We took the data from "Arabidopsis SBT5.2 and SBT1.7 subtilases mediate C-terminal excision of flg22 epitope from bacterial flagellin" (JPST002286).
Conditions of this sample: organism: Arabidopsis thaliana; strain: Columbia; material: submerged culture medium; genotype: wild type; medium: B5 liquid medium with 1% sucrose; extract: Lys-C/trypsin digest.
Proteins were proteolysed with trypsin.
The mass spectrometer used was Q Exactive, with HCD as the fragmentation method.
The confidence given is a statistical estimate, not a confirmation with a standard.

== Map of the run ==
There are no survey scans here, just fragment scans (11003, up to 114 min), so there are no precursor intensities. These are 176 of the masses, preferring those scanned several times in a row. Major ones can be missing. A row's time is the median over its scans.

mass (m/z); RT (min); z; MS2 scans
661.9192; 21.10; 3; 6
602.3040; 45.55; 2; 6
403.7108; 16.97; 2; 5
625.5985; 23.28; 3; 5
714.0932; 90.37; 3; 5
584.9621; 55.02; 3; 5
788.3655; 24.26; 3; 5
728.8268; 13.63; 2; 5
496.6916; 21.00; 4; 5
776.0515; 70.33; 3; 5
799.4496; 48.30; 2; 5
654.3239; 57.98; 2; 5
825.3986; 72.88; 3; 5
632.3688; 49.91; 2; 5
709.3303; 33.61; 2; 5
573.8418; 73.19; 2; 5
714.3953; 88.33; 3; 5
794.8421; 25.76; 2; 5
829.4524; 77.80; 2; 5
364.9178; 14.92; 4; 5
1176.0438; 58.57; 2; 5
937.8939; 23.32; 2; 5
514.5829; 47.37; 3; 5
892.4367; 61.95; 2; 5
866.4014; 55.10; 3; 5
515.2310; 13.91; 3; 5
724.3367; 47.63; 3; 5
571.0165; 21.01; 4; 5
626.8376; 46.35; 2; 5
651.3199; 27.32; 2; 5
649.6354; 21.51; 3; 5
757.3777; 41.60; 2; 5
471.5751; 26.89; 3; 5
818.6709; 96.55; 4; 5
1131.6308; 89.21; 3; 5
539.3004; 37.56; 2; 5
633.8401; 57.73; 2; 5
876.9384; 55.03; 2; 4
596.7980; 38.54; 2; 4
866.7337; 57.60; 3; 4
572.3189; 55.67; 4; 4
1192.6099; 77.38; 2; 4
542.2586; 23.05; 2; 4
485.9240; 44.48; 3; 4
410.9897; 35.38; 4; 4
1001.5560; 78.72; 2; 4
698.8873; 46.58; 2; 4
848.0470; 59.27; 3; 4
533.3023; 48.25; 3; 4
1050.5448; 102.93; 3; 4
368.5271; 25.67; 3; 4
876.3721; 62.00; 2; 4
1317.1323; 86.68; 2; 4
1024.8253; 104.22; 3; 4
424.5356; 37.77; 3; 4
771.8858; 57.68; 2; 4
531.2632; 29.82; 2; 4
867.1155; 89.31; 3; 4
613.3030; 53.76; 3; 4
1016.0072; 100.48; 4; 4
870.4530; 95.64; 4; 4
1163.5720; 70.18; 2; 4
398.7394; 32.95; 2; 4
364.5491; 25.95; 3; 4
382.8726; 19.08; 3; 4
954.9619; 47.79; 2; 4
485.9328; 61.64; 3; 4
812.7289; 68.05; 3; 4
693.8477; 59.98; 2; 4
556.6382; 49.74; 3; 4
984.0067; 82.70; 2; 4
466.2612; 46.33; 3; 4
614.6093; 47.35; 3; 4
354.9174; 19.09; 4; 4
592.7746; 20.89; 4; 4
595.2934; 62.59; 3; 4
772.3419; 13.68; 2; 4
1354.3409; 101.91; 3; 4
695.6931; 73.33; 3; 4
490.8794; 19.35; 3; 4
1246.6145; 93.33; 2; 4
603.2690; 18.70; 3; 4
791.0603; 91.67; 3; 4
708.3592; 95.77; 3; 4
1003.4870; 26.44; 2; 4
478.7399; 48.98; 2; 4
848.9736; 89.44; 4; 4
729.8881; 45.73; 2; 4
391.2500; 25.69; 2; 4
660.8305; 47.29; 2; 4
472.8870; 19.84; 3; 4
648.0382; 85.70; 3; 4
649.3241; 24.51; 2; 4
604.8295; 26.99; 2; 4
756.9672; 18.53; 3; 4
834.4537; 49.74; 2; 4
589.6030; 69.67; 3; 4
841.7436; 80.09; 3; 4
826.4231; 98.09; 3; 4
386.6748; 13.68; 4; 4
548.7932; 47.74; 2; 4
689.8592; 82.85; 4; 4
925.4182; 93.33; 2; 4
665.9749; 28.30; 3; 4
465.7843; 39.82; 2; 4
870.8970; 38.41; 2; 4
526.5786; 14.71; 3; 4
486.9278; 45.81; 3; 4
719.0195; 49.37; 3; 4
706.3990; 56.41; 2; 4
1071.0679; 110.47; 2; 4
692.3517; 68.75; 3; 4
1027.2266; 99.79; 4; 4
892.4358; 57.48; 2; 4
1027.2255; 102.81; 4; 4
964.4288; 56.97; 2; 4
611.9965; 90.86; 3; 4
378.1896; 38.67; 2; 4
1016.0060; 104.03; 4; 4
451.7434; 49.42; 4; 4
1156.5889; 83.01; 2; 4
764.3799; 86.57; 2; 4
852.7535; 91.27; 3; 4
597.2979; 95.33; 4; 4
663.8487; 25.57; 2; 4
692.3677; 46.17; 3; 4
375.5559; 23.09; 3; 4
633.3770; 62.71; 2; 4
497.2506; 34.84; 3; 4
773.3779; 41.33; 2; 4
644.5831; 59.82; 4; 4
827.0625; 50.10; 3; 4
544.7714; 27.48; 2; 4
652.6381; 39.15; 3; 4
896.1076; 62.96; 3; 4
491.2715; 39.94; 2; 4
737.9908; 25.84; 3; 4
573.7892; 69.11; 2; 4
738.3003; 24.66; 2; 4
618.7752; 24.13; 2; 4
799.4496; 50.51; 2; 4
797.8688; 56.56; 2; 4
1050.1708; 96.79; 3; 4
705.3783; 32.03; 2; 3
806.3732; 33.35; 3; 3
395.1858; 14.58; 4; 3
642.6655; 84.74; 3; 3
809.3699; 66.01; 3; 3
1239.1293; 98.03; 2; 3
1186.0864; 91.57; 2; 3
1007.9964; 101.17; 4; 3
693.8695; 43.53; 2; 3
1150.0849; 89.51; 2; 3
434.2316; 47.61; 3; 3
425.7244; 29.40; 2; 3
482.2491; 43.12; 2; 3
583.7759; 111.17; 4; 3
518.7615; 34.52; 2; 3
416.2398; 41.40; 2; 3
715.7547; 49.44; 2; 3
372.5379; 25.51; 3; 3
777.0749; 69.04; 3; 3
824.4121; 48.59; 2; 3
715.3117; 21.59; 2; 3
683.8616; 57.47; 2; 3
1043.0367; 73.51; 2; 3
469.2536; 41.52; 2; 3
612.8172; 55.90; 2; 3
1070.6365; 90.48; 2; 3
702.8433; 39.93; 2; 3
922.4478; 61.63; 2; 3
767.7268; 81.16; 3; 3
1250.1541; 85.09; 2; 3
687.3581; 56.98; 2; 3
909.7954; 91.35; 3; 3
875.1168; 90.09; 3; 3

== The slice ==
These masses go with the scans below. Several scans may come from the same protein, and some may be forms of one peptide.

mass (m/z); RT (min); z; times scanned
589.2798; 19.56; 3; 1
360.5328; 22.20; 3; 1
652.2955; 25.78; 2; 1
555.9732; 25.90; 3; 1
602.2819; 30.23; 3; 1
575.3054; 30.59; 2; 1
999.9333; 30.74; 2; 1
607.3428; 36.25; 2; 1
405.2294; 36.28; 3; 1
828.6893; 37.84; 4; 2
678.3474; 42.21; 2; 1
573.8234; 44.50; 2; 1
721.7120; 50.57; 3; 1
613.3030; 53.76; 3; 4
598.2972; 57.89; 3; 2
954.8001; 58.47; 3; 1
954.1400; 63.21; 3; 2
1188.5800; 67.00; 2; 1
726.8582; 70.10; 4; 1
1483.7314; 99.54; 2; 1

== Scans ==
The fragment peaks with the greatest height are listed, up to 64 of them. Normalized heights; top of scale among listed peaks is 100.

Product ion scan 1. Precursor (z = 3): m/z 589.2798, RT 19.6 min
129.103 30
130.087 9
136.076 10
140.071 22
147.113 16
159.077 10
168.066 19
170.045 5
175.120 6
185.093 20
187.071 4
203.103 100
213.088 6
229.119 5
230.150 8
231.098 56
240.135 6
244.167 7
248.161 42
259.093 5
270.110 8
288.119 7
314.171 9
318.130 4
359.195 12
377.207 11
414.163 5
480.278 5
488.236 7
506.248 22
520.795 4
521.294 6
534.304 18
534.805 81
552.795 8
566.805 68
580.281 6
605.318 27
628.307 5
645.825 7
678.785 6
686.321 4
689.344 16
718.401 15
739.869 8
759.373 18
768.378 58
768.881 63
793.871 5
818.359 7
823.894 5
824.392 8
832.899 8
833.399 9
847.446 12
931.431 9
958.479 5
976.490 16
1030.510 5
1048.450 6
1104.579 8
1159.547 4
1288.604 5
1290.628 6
Best hit: TEGTSGEKEEIVEETK, high, 90%
Protein: Plasma membrane-associated cation-binding protein 1 (PCAP1, Q96262, Arabidopsis thaliana)
Explained peaks: {"147.113": "y1", "248.161": "y2", "377.207": "y3", "506.248": "y4", "605.318": "y5", "718.401": "y6", "847.446": "y7", "976.490": "y8", "1104.579": "y9", "552.795": "y9++", "645.825": "y11++", "689.344": "y12++", "739.869": "y13++", "768.378": "y14++", "832.899": "y15++", "231.098": "b2", "288.119": "b3", "1048.450": "b10", "129.103": "y1-H2O", "130.087": "y1-NH3", "230.150": "y2-H2O", "359.195": "y3-H2O", "488.236": "y4-H2O", "958.479": "y8-H2O", "759.373": "y14-H2O++", "823.894": "y15-H2O++", "824.392": "y15-NH3++", "213.088": "b2-H2O", "270.110": "b3-H2O", "686.321": "b13-H2O++", "203.103": "a2", "159.077": "internal GT", "187.071": "internal EG", "229.119": "internal VE", "259.093": "internal EE", "768.881": "y14++ M+1", "833.399": "y15++ M+1"}

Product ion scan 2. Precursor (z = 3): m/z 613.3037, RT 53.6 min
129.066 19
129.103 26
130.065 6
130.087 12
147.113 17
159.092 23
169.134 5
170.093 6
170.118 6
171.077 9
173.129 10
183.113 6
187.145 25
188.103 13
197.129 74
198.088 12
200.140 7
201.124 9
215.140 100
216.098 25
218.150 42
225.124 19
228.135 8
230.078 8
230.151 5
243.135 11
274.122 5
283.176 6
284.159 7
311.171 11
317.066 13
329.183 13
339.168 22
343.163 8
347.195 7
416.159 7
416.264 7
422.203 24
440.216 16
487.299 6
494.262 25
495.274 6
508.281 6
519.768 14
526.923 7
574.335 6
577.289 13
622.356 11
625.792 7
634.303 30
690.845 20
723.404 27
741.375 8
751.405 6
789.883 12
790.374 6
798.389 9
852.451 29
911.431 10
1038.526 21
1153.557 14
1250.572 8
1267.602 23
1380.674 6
Best hit: EINTLNDWETKFEAK, very high, 99%
Protein: Probable steroid-binding protein 3 (MP3, Q9SK39, Arabidopsis thaliana)
Explained peaks: {"147.113": "y1", "218.150": "y2", "347.195": "y3", "494.262": "y4", "622.356": "y5", "723.404": "y6", "852.451": "y7", "1038.526": "y8", "519.768": "y8++", "1153.557": "y9", "1267.602": "y10", "634.303": "y10++", "1380.674": "y11", "690.845": "y11++", "741.375": "y12++", "798.389": "y13++", "243.135": "b2", "129.103": "y1-H2O", "130.087": "y1-NH3", "200.140": "y2-H2O", "201.124": "y2-NH3", "1250.572": "y10-NH3", "625.792": "y10-NH3++", "789.883": "y13-NH3++", "225.124": "b2-H2O", "339.168": "b3-H2O", "440.216": "b4-H2O", "215.140": "a2", "329.183": "a3", "188.103": "internal NT-CO", "198.088": "internal NT-H2O", "216.098": "internal NT", "228.135": "internal IN", "230.078": "internal ND", "230.151": "internal TK", "343.163": "internal LND", "416.159": "internal NDW", "159.092": "imm W"}

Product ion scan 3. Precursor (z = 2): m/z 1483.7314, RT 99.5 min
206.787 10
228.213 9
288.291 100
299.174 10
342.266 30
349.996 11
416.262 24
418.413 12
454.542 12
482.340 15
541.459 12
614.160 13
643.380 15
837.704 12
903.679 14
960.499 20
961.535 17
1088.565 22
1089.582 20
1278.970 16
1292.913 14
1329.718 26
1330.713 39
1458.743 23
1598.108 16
Best hit: no reliable match

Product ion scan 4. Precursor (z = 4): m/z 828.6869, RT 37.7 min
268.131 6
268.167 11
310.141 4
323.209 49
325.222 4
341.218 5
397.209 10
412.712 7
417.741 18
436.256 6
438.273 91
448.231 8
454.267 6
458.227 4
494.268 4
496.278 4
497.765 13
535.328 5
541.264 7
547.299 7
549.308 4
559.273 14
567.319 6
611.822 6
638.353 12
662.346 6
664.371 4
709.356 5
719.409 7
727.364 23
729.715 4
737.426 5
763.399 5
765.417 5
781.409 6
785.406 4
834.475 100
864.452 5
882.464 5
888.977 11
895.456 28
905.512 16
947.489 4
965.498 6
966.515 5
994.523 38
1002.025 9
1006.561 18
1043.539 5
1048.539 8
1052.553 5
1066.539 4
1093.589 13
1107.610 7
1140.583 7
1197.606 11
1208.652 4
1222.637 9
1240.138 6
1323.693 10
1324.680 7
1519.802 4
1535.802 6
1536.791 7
Best hit: KEEATPAPAVVETPVKEPETTTTAPVAEPPKP, very high, 99%
Protein: Plasma membrane-associated cation-binding protein 1 (PCAP1, Q96262, Arabidopsis thaliana)
Explained peaks: {"341.218": "y3", "438.273": "y4", "567.319": "y5", "638.353": "y6", "737.426": "y7", "834.475": "y8", "417.741": "y8++", "905.512": "y9", "1006.561": "y10", "1107.610": "y11", "1208.652": "y12", "1535.802": "y15", "458.227": "b4", "559.273": "b5", "727.364": "b7", "412.712": "b8++", "895.456": "b9", "448.231": "b9++", "994.523": "b10", "497.765": "b10++", "1093.589": "b11", "547.299": "b11++", "1222.637": "b12", "611.822": "b12++", "1323.693": "b13", "662.346": "b13++", "1519.802": "b15", "888.977": "b17++", "1002.025": "b19++", "1052.553": "b20++", "323.209": "y3-H2O", "549.308": "y5-H2O", "719.409": "y7-H2O", "541.264": "b5-H2O", "709.356": "b7-H2O", "1043.539": "b20-H2O++", "268.167": "internal PAV", "325.222": "internal PVK", "397.209": "internal PVAE", "436.256": "internal PAPAV", "454.267": "internal PVKE", "496.278": "internal PAVVE", "535.328": "internal PAPAVV"}

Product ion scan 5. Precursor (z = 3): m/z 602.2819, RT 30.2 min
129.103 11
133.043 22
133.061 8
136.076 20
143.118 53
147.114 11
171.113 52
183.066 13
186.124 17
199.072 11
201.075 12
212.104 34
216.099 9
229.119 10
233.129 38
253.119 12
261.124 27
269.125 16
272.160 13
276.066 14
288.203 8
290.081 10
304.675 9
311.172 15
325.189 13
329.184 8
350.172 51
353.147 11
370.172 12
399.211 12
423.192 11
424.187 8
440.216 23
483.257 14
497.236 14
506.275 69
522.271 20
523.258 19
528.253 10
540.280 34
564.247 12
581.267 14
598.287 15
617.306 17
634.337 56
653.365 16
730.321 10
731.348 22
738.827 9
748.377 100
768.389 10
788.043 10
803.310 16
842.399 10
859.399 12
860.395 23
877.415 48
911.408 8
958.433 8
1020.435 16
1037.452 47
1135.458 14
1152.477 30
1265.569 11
Best hit: VATGPNLDC[+57.0215]ENQRPYA, very high, 99%
Protein: Chitinase family protein (At1g02360, A0A1P8AWZ7, Arabidopsis thaliana)
Explained peaks: {"253.119": "y2", "350.172": "y3", "506.275": "y4", "634.337": "y5", "748.377": "y6", "877.415": "y7", "1037.452": "y8", "1152.477": "y9", "1265.569": "y10", "738.827": "y12++", "171.113": "b2", "272.160": "b3", "329.184": "b4", "540.280": "b6", "653.365": "b7", "768.389": "b8", "617.306": "y5-NH3", "731.348": "y6-NH3", "860.395": "y7-NH3", "1020.435": "y8-NH3", "1135.458": "y9-NH3", "730.321": "y12-NH3++", "311.172": "b4-H2O", "522.271": "b6-H2O", "523.258": "b6-NH3", "143.118": "a2", "212.104": "internal PN", "229.119": "internal LD", "233.129": "internal PY-CO", "261.124": "internal PY", "269.125": "internal GPN", "276.066": "internal DC[+57.0215]", "290.081": "internal C[+57.0215]E", "325.189": "internal PNL", "370.172": "internal TGPN", "399.211": "internal NQR", "440.216": "internal PNLD", "528.253": "internal ENQR", "133.043": "imm C(cam)", "136.076": "imm Y"}

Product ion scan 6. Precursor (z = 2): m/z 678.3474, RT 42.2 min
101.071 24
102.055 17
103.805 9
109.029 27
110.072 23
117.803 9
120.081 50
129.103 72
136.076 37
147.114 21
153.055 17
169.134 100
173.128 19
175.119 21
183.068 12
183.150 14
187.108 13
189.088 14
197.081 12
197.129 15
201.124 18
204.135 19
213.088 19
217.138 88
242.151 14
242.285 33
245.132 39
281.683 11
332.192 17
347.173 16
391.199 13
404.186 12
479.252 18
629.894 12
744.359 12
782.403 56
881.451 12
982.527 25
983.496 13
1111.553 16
Best hit: LMETVSSLYQGK, very high, 99%
Protein: Senescence-associated protein 13 (SAG13, Q9ZW18, Arabidopsis thaliana)
Explained peaks: {"147.114": "y1", "204.135": "y2", "332.192": "y3", "782.403": "y7", "982.527": "y9", "1111.553": "y10", "245.132": "b2", "129.103": "y1-H2O", "187.108": "y2-NH3", "217.138": "a2", "101.071": "imm Q", "102.055": "imm E", "136.076": "imm Y"}

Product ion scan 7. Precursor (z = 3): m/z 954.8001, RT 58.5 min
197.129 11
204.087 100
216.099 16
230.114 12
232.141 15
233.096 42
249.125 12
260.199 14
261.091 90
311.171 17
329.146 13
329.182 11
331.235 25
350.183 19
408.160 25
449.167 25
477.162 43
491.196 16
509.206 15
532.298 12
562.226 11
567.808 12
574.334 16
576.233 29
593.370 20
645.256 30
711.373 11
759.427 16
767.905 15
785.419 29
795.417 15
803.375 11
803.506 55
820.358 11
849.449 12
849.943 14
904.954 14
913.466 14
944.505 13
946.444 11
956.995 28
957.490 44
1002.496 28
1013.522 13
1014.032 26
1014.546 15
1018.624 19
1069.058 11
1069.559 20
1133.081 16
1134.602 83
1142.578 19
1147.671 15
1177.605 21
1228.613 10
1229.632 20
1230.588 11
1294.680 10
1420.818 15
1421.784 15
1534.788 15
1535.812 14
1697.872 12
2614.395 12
Best hit: MEFTAEQLSQYNGTDESKPIYVAIK, very high, 99%
Protein: Probable steroid-binding protein 3 (MP3, Q9SK39, Arabidopsis thaliana)
Explained peaks: {"260.199": "y2", "331.235": "y3", "593.370": "y5", "803.506": "y7", "1018.624": "y9", "1147.671": "y10", "574.334": "y10++", "1534.788": "y14", "767.905": "y14++", "1697.872": "y15", "849.449": "y15++", "913.466": "y16++", "956.995": "y17++", "1013.522": "y18++", "1177.605": "y21++", "261.091": "b2", "408.160": "b3", "509.206": "b4", "904.954": "y16-NH3++", "1069.058": "y19-NH3++", "1133.081": "y20-H2O++", "491.196": "b4-H2O", "562.226": "b5-H2O", "233.096": "a2", "311.171": "internal QLS-H2O", "329.146": "internal AEQ", "329.182": "internal QLS", "849.943": "y15++ M+1", "957.490": "y17++ M+1", "1014.032": "y18++ M+1", "1069.559": "y19-NH3++ M+1"}

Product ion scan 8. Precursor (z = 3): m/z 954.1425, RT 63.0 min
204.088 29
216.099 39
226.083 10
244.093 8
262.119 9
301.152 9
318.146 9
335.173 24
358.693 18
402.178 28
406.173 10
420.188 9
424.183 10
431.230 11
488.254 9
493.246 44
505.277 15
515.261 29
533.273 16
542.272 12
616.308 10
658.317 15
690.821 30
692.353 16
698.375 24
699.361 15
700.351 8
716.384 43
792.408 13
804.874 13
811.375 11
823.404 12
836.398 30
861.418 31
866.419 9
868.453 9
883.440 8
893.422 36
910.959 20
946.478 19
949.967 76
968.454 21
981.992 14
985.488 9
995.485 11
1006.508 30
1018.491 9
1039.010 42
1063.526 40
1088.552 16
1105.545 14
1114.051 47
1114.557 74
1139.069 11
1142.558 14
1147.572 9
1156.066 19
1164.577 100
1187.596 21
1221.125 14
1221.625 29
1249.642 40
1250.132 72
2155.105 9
Best hit: TGGFGLTTNIINGGLEC[+57.0215]GIPGDGRVNDR, high, 90%
Protein: Chitinase family protein (At1g02360, A0A1P8AWZ7, Arabidopsis thaliana)
Explained peaks: {"716.384": "y6", "358.693": "y6++", "985.488": "y9", "493.246": "y9++", "658.317": "y12++", "836.398": "y16++", "893.422": "y17++", "949.967": "y18++", "1006.508": "y19++", "1063.526": "y20++", "1114.051": "y21++", "1164.577": "y22++", "1221.125": "y23++", "1249.642": "y24++", "216.099": "b3", "420.188": "b5", "533.273": "b6", "698.375": "y6-H2O", "699.361": "y6-NH3", "968.454": "y9-NH3", "1105.545": "y21-NH3++", "1156.066": "y22-NH3++", "402.178": "b5-H2O", "515.261": "b6-H2O", "616.308": "b7-H2O", "505.277": "a6", "262.119": "internal GGF", "1114.557": "y21++ M+1", "1221.625": "y23++ M+1"}

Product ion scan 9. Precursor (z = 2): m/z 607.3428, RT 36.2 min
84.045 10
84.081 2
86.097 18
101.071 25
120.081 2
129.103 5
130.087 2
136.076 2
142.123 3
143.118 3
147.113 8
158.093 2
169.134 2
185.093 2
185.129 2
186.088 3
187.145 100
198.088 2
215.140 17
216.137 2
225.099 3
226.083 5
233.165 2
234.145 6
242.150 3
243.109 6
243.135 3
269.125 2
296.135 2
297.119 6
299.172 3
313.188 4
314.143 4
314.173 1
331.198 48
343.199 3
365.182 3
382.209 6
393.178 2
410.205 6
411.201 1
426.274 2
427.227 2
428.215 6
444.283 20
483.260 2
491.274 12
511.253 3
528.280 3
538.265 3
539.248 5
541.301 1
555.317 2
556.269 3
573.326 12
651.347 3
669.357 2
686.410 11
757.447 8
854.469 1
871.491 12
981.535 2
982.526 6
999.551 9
Best hit: TIQNALELPSK, very high, 99%
Protein: Non-specific lipid-transfer protein 6 (LTP6, Q9LDB4, Arabidopsis thaliana)
Explained peaks: {"147.113": "y1", "234.145": "y2", "331.198": "y3", "444.283": "y4", "573.326": "y5", "686.410": "y6", "757.447": "y7", "871.491": "y8", "999.551": "y9", "215.140": "b2", "343.199": "b3", "528.280": "b5", "129.103": "y1-H2O", "130.087": "y1-NH3", "216.137": "y2-H2O", "313.188": "y3-H2O", "314.173": "y3-NH3", "426.274": "y4-H2O", "555.317": "y5-H2O", "854.469": "y8-NH3", "981.535": "y9-H2O", "982.526": "y9-NH3", "491.274": "y9-H2O++", "511.253": "b5-NH3", "187.145": "a2", "158.093": "internal NA-CO", "185.093": "internal PS", "185.129": "internal AL", "186.088": "internal NA", "242.150": "internal IQ", "243.109": "internal QN", "243.135": "internal LE", "299.172": "internal NAL", "428.215": "internal NALE", "84.045": "imm E-H2O", "84.081": "imm K-NH3", "86.097": "imm L/I", "101.071": "imm Q"}

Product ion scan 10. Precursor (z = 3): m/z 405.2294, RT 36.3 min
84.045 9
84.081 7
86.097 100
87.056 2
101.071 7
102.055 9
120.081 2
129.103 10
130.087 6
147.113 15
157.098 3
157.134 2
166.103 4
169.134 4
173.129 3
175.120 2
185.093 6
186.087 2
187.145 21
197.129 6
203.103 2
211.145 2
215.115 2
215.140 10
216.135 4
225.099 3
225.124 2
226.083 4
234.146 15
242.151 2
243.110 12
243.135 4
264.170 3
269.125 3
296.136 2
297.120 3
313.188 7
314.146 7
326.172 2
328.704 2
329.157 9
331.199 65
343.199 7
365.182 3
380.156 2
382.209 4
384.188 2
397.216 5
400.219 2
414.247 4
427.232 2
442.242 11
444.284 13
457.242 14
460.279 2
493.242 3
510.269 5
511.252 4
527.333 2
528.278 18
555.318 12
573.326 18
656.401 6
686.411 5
Same neutral mass as scan 9, in a different charge state and at about the same time. Shared peaks include scan 9's b3, b5, y1, y2, y3, y4, y5 and y6.
Best hit: TIQNALELPSK, very high, 99%
Protein: Non-specific lipid-transfer protein 6 (LTP6, Q9LDB4, Arabidopsis thaliana)
Explained peaks: {"147.113": "y1", "234.146": "y2", "331.199": "y3", "166.103": "y3++", "444.284": "y4", "573.326": "y5", "686.411": "y6", "215.140": "b2", "343.199": "b3", "457.242": "b4", "528.278": "b5", "129.103": "y1-H2O", "130.087": "y1-NH3", "216.135": "y2-H2O", "313.188": "y3-H2O", "157.098": "y3-H2O++", "555.318": "y5-H2O", "197.129": "b2-H2O", "326.172": "b3-NH3", "510.269": "b5-H2O", "511.252": "b5-NH3", "187.145": "a2", "185.093": "internal PS", "186.087": "internal NA", "211.145": "internal LP", "215.115": "internal QN-CO", "225.124": "internal LE-H2O", "242.151": "internal IQ", "243.110": "internal QN", "243.135": "internal LE", "314.146": "internal QNA", "427.232": "internal IQNA", "84.045": "imm E-H2O", "84.081": "imm K-NH3", "86.097": "imm L/I", "87.056": "imm N", "101.071": "imm Q", "102.055": "imm E"}
Likely also present: GRDIIPVEALK, charge 3, m/z 404.24; its peaks: b3 329.157, b4 442.242, y4 460.279, y6 656.401

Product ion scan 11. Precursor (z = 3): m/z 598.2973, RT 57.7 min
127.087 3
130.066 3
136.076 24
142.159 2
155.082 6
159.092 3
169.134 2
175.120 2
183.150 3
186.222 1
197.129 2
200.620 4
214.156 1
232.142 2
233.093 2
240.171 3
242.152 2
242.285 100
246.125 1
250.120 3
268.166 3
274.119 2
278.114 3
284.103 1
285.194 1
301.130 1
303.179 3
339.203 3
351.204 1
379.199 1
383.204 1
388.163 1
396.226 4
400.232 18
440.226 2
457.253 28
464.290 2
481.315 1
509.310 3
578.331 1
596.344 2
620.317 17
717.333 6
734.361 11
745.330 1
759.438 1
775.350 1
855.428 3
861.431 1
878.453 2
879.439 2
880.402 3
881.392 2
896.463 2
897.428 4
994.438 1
Best hit: GPIQLSWNYNYGPAGR, very high, 99%
Protein: Chitinase family protein (At1g02360, A0A1P8AWZ7, Arabidopsis thaliana)
Explained peaks: {"175.120": "y1", "232.142": "y2", "303.179": "y3", "400.232": "y4", "200.620": "y4++", "457.253": "y5", "620.317": "y6", "734.361": "y7", "897.428": "y8", "155.082": "b2", "268.166": "b3", "396.226": "b4", "509.310": "b5", "596.344": "b6", "896.463": "b8", "383.204": "y4-NH3", "440.226": "y5-NH3", "717.333": "y7-NH3", "880.402": "y8-NH3", "994.438": "y9-NH3", "379.199": "b4-NH3", "578.331": "b6-H2O", "878.453": "b8-H2O", "879.439": "b8-NH3", "127.087": "a2", "240.171": "a3", "481.315": "a5", "214.156": "internal IQ-CO", "242.152": "internal IQ", "246.125": "internal SW-CO", "250.120": "internal NY-CO", "274.119": "internal SW", "278.114": "internal NY", "301.130": "internal WN", "339.203": "internal PIQ", "388.163": "internal SWN", "136.076": "imm Y", "159.092": "imm W"}

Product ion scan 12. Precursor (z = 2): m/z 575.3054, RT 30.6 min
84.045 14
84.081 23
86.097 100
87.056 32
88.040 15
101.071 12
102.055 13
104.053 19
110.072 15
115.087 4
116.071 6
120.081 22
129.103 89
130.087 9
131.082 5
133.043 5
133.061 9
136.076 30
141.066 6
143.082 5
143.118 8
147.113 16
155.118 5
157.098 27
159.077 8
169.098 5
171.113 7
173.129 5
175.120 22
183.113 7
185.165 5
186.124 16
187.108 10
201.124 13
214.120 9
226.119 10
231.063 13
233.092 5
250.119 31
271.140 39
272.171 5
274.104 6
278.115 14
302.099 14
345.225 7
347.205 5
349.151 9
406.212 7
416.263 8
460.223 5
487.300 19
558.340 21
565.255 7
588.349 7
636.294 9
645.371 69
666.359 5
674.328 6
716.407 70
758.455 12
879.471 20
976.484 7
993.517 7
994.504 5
Best hit: GVNYASAAAGIR, very high, 99%
Protein: GDSL esterase/lipase At1g29670 (At1g29670, Q9C7N4, Arabidopsis thaliana) (or a close relative)
Explained peaks: {"175.120": "y1", "345.225": "y3", "416.263": "y4", "487.300": "y5", "558.340": "y6", "645.371": "y7", "716.407": "y8", "879.471": "y9", "993.517": "y10", "157.098": "b2", "271.140": "b3", "976.484": "y10-NH3", "129.103": "a2", "115.087": "internal AA-CO", "131.082": "internal AS-CO", "141.066": "internal AS-H2O", "143.082": "internal AA", "143.118": "internal GI-CO", "159.077": "internal AS", "171.113": "internal GI", "186.124": "internal VN-CO", "214.120": "internal VN", "250.119": "internal NY-CO", "278.115": "internal NY", "349.151": "internal NYA", "86.097": "imm L/I", "87.056": "imm N", "136.076": "imm Y"}

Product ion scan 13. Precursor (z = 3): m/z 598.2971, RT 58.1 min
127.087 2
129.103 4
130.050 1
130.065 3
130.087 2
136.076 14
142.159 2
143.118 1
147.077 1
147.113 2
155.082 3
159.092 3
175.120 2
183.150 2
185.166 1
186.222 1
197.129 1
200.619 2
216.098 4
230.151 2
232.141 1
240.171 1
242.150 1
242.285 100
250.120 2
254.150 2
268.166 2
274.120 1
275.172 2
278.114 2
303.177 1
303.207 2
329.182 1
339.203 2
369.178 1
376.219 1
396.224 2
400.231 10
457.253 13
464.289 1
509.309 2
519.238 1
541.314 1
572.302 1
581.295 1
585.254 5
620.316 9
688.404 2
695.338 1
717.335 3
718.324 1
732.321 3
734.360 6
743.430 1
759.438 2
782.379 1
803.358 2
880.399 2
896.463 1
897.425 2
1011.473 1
The same precursor as scan 11 and at about the same time. Shared peaks include that scan's y2, y3, y4, y4++, y5, y6, y7 and y8.
Best hit: GPIQLSWNYNYGPAGR, very high, 99%
Protein: Chitinase family protein (At1g02360, A0A1P8AWZ7, Arabidopsis thaliana)
Explained peaks: {"175.120": "y1", "232.141": "y2", "303.177": "y3", "400.231": "y4", "200.619": "y4++", "457.253": "y5", "620.316": "y6", "734.360": "y7", "897.425": "y8", "1011.473": "y9", "155.082": "b2", "268.166": "b3", "396.224": "b4", "509.309": "b5", "896.463": "b8", "717.335": "y7-NH3", "880.399": "y8-NH3", "127.087": "a2", "240.171": "a3", "329.182": "internal QLS", "339.203": "internal PIQ", "136.076": "imm Y", "159.092": "imm W"}

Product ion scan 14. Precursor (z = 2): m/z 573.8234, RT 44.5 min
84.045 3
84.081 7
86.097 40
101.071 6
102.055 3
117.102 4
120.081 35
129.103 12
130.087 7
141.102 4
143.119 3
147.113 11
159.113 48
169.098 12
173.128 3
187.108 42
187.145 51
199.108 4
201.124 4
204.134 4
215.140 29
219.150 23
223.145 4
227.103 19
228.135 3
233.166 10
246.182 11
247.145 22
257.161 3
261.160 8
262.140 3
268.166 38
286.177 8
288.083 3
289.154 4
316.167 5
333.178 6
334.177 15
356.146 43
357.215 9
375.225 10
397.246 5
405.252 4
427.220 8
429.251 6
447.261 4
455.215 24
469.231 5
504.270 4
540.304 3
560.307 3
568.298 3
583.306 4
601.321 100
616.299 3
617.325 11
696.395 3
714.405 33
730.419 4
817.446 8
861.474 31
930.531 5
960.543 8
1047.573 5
Best hit: VSVFLPEEVK, very high, 99%
Protein: Plasma membrane-associated cation-binding protein 1 (PCAP1, Q96262, Arabidopsis thaliana)
Explained peaks: {"147.113": "y1", "246.182": "y2", "375.225": "y3", "504.270": "y4", "601.321": "y5", "714.405": "y6", "861.474": "y7", "960.543": "y8", "1047.573": "y9", "187.108": "b2", "286.177": "b3", "129.103": "y1-H2O", "130.087": "y1-NH3", "357.215": "y3-H2O", "583.306": "y5-H2O", "696.395": "y6-H2O", "169.098": "b2-H2O", "268.166": "b3-H2O", "159.113": "a2", "199.108": "internal PE-CO", "219.150": "internal VF-CO", "227.103": "internal PE", "233.166": "internal FL-CO", "247.145": "internal VF", "261.160": "internal FL", "316.167": "internal SVF-H2O", "334.177": "internal SVF", "356.146": "internal PEE", "447.261": "internal SVFL", "455.215": "internal PEEV", "469.231": "internal LPEE", "84.045": "imm E-H2O", "84.081": "imm K-NH3", "86.097": "imm L/I", "102.055": "imm E", "120.081": "imm F"}

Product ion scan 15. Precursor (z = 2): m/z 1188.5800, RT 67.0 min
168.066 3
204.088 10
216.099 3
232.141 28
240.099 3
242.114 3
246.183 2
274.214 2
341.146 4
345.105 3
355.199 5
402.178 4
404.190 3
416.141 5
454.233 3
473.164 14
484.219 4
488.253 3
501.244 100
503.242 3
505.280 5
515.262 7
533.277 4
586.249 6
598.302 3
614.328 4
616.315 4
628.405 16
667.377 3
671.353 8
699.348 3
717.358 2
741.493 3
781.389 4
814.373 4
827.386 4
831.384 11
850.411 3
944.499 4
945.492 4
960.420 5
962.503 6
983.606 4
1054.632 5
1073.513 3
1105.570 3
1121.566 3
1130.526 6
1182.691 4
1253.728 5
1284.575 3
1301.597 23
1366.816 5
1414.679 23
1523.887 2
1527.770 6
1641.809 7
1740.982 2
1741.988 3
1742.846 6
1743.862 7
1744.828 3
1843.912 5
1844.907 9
Best hit: TGGFGLTTNIINGGLEC[+57.0215]GIPGDGR, very high, 99%
Protein: Chitinase family protein (At1g02360, A0A1P8AWZ7, Arabidopsis thaliana)
Explained peaks: {"232.141": "y2", "404.190": "y4", "501.244": "y5", "614.328": "y6", "671.353": "y7", "831.384": "y8", "960.420": "y9", "1073.513": "y10", "1130.526": "y11", "1301.597": "y13", "1414.679": "y14", "1527.770": "y15", "1641.809": "y16", "1742.846": "y17", "1843.912": "y18", "216.099": "b3", "533.277": "b6", "962.503": "b10", "484.219": "y5-NH3", "1284.575": "y13-NH3", "402.178": "b5-H2O", "515.262": "b6-H2O", "616.315": "b7-H2O", "717.358": "b8-H2O", "944.499": "b10-H2O", "1744.828": "b18-H2O", "505.280": "a6", "1743.862": "y17 M+1", "1844.907": "y18 M+1"}

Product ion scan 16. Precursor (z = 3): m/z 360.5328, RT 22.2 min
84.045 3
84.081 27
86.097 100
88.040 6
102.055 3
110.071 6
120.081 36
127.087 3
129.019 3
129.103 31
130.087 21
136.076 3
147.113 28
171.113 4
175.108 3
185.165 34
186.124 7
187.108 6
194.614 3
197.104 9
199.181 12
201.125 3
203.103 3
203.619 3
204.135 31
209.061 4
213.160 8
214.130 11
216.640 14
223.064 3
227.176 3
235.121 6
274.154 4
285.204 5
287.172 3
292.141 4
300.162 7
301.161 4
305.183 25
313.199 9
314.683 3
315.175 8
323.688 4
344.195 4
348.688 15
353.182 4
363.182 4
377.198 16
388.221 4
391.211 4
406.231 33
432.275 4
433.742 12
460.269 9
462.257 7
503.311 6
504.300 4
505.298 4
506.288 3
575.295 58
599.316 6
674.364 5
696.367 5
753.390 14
Best hit: GRVFDVTTGK, very high, 99%
Protein: Probable steroid-binding protein 3 (MP3, Q9SK39, Arabidopsis thaliana)
Explained peaks: {"147.113": "y1", "204.135": "y2", "305.183": "y3", "406.231": "y4", "203.619": "y4++", "505.298": "y5", "214.130": "b2", "313.199": "b3", "460.269": "b4", "575.295": "b5", "674.364": "b6", "129.103": "y1-H2O", "130.087": "y1-NH3", "186.124": "y2-H2O", "187.108": "y2-NH3", "287.172": "y3-H2O", "388.221": "y4-H2O", "194.614": "y4-H2O++", "197.104": "b2-NH3", "285.204": "a3", "432.275": "a4", "175.108": "internal TT-CO", "201.125": "internal VT", "203.103": "internal TT", "84.081": "imm K-NH3", "88.040": "imm D", "120.081": "imm F"}

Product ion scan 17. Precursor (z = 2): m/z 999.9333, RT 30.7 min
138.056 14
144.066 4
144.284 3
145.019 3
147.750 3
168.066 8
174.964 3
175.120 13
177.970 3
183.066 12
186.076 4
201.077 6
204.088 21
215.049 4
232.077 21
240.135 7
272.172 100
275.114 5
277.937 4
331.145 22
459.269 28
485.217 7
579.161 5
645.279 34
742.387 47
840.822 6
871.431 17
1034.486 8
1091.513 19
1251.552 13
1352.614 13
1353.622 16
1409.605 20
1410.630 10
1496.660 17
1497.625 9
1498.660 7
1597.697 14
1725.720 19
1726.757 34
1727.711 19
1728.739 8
Best hit: AC[+57.0215]VATSGTC[+57.0215]GYEPADGGGLR, very high, 99%
Protein: hypothetical protein (AT9943_LOCUS21800, A0A7G2FFT6, Arabidopsis thaliana)
Explained peaks: {"175.120": "y1", "459.269": "y5", "742.387": "y8", "871.431": "y9", "1034.486": "y10", "1091.513": "y11", "1251.552": "y12", "1352.614": "y13", "1409.605": "y14", "1496.660": "y15", "1597.697": "y16", "232.077": "b2", "331.145": "b3", "485.217": "b5-H2O", "1353.622": "y13 M+1"}

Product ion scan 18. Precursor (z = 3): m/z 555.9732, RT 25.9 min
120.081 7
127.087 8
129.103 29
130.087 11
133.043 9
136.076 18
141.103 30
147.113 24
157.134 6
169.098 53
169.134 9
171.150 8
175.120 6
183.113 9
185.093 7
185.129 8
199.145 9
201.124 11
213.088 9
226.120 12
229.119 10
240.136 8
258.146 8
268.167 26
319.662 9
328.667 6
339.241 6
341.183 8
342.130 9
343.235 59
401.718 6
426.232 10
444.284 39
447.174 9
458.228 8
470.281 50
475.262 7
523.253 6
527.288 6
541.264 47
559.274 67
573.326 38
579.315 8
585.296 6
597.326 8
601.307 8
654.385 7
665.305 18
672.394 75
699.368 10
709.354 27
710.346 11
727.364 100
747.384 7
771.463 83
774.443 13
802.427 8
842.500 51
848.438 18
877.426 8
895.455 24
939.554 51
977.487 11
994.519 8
Against scan 4, this peptide measures about 1645.82 Da lighter. Recurring here: scan 4's b4, b5, b7, b9 and b10.
Best hit: KEEATPAPAVVETPVK, very high, 99%
Protein: Plasma membrane-associated cation-binding protein 1 (PCAP1, Q96262, Arabidopsis thaliana)
Explained peaks: {"147.113": "y1", "343.235": "y3", "444.284": "y4", "573.326": "y5", "672.394": "y6", "771.463": "y7", "842.500": "y8", "939.554": "y9", "470.281": "y9++", "258.146": "b2", "458.228": "b4", "559.274": "b5", "328.667": "b6++", "727.364": "b7", "895.455": "b9", "994.519": "b10", "129.103": "y1-H2O", "130.087": "y1-NH3", "654.385": "y6-H2O", "240.136": "b2-H2O", "185.093": "b3-H2O++", "541.264": "b5-H2O", "319.662": "b6-H2O++", "709.354": "b7-H2O", "699.368": "a7", "141.103": "internal PA-CO", "169.098": "internal PA", "171.150": "internal VV-CO", "199.145": "internal VV", "201.124": "internal VE-CO", "229.119": "internal VE", "268.167": "internal PAV", "341.183": "internal ATPA", "597.326": "internal PAVVET"}

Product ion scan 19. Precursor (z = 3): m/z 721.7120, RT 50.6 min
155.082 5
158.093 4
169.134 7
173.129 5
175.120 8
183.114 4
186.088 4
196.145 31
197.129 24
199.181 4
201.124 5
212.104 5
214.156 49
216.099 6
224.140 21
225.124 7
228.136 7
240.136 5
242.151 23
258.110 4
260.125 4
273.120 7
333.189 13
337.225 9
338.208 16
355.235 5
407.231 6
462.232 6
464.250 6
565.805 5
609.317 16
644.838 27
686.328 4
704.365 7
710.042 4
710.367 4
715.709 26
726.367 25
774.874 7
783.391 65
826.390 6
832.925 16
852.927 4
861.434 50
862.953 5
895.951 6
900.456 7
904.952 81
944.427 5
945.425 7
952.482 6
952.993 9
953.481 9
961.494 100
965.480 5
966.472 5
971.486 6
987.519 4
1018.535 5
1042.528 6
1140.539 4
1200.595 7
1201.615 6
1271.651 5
Best hit: QILSGVNYASAAAGIREETGR, very high, 99%
Protein: GDSL esterase/lipase At1g29670 (At1g29670, Q9C7N4, Arabidopsis thaliana)
Explained peaks: {"175.120": "y1", "333.189": "y3", "462.232": "y4", "565.805": "y11++", "609.317": "y12++", "644.838": "y13++", "726.367": "y14++", "783.391": "y15++", "832.925": "y16++", "861.434": "y17++", "904.952": "y18++", "961.494": "y19++", "242.151": "b2", "355.235": "b3", "158.093": "y1-NH3", "900.456": "y8-NH3", "971.486": "y9-NH3", "1042.528": "y10-NH3", "1200.595": "y12-NH3", "774.874": "y15-NH3++", "852.927": "y17-NH3++", "895.951": "y18-H2O++", "952.482": "y19-H2O++", "224.140": "b2-H2O", "225.124": "b2-NH3", "337.225": "b3-H2O", "338.208": "b3-NH3", "214.156": "a2", "715.709": "precursor-H2O+++", "173.129": "internal LS-CO", "183.114": "internal LS-H2O", "201.124": "internal LS"}

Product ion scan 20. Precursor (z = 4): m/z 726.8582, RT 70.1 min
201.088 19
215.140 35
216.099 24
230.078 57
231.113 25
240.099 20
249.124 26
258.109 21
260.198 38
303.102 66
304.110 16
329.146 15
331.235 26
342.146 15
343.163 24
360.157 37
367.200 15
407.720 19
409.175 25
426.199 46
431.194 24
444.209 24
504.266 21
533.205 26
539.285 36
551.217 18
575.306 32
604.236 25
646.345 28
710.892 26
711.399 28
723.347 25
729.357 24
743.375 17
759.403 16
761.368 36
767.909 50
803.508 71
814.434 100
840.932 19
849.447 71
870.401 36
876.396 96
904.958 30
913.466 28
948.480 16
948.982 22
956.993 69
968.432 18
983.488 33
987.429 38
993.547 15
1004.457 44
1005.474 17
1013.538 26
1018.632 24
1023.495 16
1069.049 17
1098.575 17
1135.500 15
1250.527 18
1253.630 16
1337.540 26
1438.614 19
Compared with scan 7, the neutral mass is about 42.03 Da heavier. Recurring here: scan 7's y3, y7, y9, y14++, y15++, y16++, y17++ and y18++.
Best hit: [+42.0106]-MEFTAEQLSQYNGTDESKPIYVAIK, very high, 99%
Protein: Probable steroid-binding protein 3 (MP3, Q9SK39, Arabidopsis thaliana)
Explained peaks: {"260.198": "y2", "331.235": "y3", "803.508": "y7", "1018.632": "y9", "710.892": "y13++", "767.909": "y14++", "849.447": "y15++", "913.466": "y16++", "956.993": "y17++", "1013.538": "y18++", "303.102": "b2", "551.217": "b4", "759.403": "y14-NH3++", "840.932": "y15-NH3++", "904.958": "y16-NH3++", "948.480": "y17-NH3++", "1069.049": "y19-NH3++", "533.205": "b4-H2O", "604.236": "b5-H2O", "329.146": "internal AEQ", "711.399": "y13++ M+1", "948.982": "y17-NH3++ M+1"}

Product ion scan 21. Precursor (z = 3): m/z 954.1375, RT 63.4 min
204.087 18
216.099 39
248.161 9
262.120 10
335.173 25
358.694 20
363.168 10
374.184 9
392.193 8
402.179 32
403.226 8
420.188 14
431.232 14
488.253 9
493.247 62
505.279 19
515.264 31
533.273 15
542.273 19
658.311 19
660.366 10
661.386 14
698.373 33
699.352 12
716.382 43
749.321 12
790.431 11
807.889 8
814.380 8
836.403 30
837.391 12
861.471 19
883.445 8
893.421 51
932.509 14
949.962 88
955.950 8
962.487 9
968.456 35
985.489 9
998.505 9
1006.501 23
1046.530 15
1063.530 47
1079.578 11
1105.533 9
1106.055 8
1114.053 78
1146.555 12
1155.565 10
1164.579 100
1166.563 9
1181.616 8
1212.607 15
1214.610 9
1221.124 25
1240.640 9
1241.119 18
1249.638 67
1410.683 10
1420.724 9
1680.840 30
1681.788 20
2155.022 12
Same precursor as scan 8 and at about the same time. Recurring here: scan 8's y17++, y18++, y19++, y20++, y21++, y22++, y23++ and y24++.
Best hit: TGGFGLTTNIINGGLEC[+57.0215]GIPGDGRVNDR, very high, 99%
Protein: Chitinase family protein (At1g02360, A0A1P8AWZ7, Arabidopsis thaliana)
Explained peaks: {"716.382": "y6", "358.694": "y6++", "985.489": "y9", "493.247": "y9++", "658.311": "y12++", "807.889": "y15++", "836.403": "y16++", "893.421": "y17++", "949.962": "y18++", "1006.501": "y19++", "1063.530": "y20++", "1114.053": "y21++", "1164.579": "y22++", "1221.124": "y23++", "1249.638": "y24++", "216.099": "b3", "363.168": "b4", "420.188": "b5", "533.273": "b6", "962.487": "b10", "698.373": "y6-H2O", "699.352": "y6-NH3", "814.380": "y7-NH3", "968.456": "y9-NH3", "1105.533": "y21-NH3++", "1212.607": "y23-NH3++", "1240.640": "y24-H2O++", "1241.119": "y24-NH3++", "402.179": "b5-H2O", "515.264": "b6-H2O", "335.173": "a4", "392.193": "a5", "505.279": "a6", "262.120": "internal GGF"}

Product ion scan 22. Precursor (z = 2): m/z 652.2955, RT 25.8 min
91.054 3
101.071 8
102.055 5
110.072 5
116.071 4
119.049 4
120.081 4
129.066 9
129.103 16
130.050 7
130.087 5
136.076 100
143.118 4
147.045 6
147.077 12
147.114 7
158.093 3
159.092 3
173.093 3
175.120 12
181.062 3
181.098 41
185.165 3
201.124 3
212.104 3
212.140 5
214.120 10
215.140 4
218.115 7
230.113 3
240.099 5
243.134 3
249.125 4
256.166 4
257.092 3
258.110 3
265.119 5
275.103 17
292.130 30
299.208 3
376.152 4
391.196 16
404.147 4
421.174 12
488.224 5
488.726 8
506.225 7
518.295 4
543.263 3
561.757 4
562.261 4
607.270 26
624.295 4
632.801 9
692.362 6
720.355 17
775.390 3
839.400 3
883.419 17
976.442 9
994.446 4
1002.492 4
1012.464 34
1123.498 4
Best hit: YQEYITDSER, very high, 99%
Protein: Heat shock 70 kDa protein 14 (HSP70-14, Q9S7C0, Arabidopsis thaliana) (or a close relative)
Explained peaks: {"175.120": "y1", "391.196": "y3", "506.225": "y4", "607.270": "y5", "720.355": "y6", "883.419": "y7", "1012.464": "y8", "292.130": "b2", "421.174": "b3", "158.093": "y1-NH3", "994.446": "y8-H2O", "1123.498": "y9-NH3", "561.757": "y9-H2O++", "275.103": "b2-NH3", "404.147": "b3-NH3", "215.140": "internal IT", "230.113": "internal QE-CO", "240.099": "internal QE-H2O", "258.110": "internal QE", "101.071": "imm Q", "102.055": "imm E", "136.076": "imm Y", "562.261": "y9-H2O++ M+1"}

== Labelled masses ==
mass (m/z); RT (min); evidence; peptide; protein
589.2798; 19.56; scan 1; TEGTSGEKEEIVEETK; PCAP1
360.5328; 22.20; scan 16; GRVFDVTTGK; MP3
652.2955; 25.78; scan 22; YQEYITDSER; HSP70-14 (or a close relative)
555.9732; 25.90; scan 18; KEEATPAPAVVETPVK; PCAP1
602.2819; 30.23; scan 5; VATGPNLDC[+57.0215]ENQRPYA; Chitinase family protein (A0A1P8AWZ7)
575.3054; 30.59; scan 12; GVNYASAAAGIR; At1g29670 (or a close relative)
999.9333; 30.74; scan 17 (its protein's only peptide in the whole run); AC[+57.0215]VATSGTC[+57.0215]GYEPADGGGLR; hypothetical protein (A0A7G2FFT6) (rests on one peptide)
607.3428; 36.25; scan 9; TIQNALELPSK; LTP6
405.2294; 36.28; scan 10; TIQNALELPSK; LTP6
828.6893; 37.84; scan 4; KEEATPAPAVVETPVKEPETTTTAPVAEPPKP; PCAP1
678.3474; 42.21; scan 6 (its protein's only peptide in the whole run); LMETVSSLYQGK; SAG13 (rests on one peptide)
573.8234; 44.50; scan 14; VSVFLPEEVK; PCAP1
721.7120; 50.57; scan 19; QILSGVNYASAAAGIREETGR; At1g29670
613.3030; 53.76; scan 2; EINTLNDWETKFEAK; MP3
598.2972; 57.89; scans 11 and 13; GPIQLSWNYNYGPAGR; Chitinase family protein (A0A1P8AWZ7)
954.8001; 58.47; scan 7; MEFTAEQLSQYNGTDESKPIYVAIK; MP3
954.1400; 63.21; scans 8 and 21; TGGFGLTTNIINGGLEC[+57.0215]GIPGDGRVNDR; Chitinase family protein (A0A1P8AWZ7)
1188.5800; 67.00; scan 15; TGGFGLTTNIINGGLEC[+57.0215]GIPGDGR; Chitinase family protein (A0A1P8AWZ7)
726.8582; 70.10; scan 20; [+42.0106]-MEFTAEQLSQYNGTDESKPIYVAIK; MP3
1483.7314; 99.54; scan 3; no label; -

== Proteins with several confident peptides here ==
- Scans 1, 4, 14 and 18: 4 peptides of Plasma membrane-associated cation-binding protein 1 (PCAP1, Q96262, Arabidopsis thaliana). These scans cover residues 126-135, 158-173 and 194-225 of its 225 residues.
- Scans 2, 7, 16 and 20: 3 peptides of Probable steroid-binding protein 3 (MP3, Q9SK39, Arabidopsis thaliana). These scans cover residues 1-35 and 77-91 of its 100 residues.
- Scans 5, 8, 11, 13, 15 and 21: 4 peptides of Chitinase family protein (At1g02360, A0A1P8AWZ7, Arabidopsis thaliana). These scans cover residues 196-211, 269-296 and 309-324 of its 324 residues.
- Scans 12 and 19: 2 peptides of GDSL esterase/lipase At1g29670 (At1g29670, Q9C7N4, Arabidopsis thaliana). These scans cover residues 101-121 of its 363 residues. 1 of the peptides could also come from a close relative.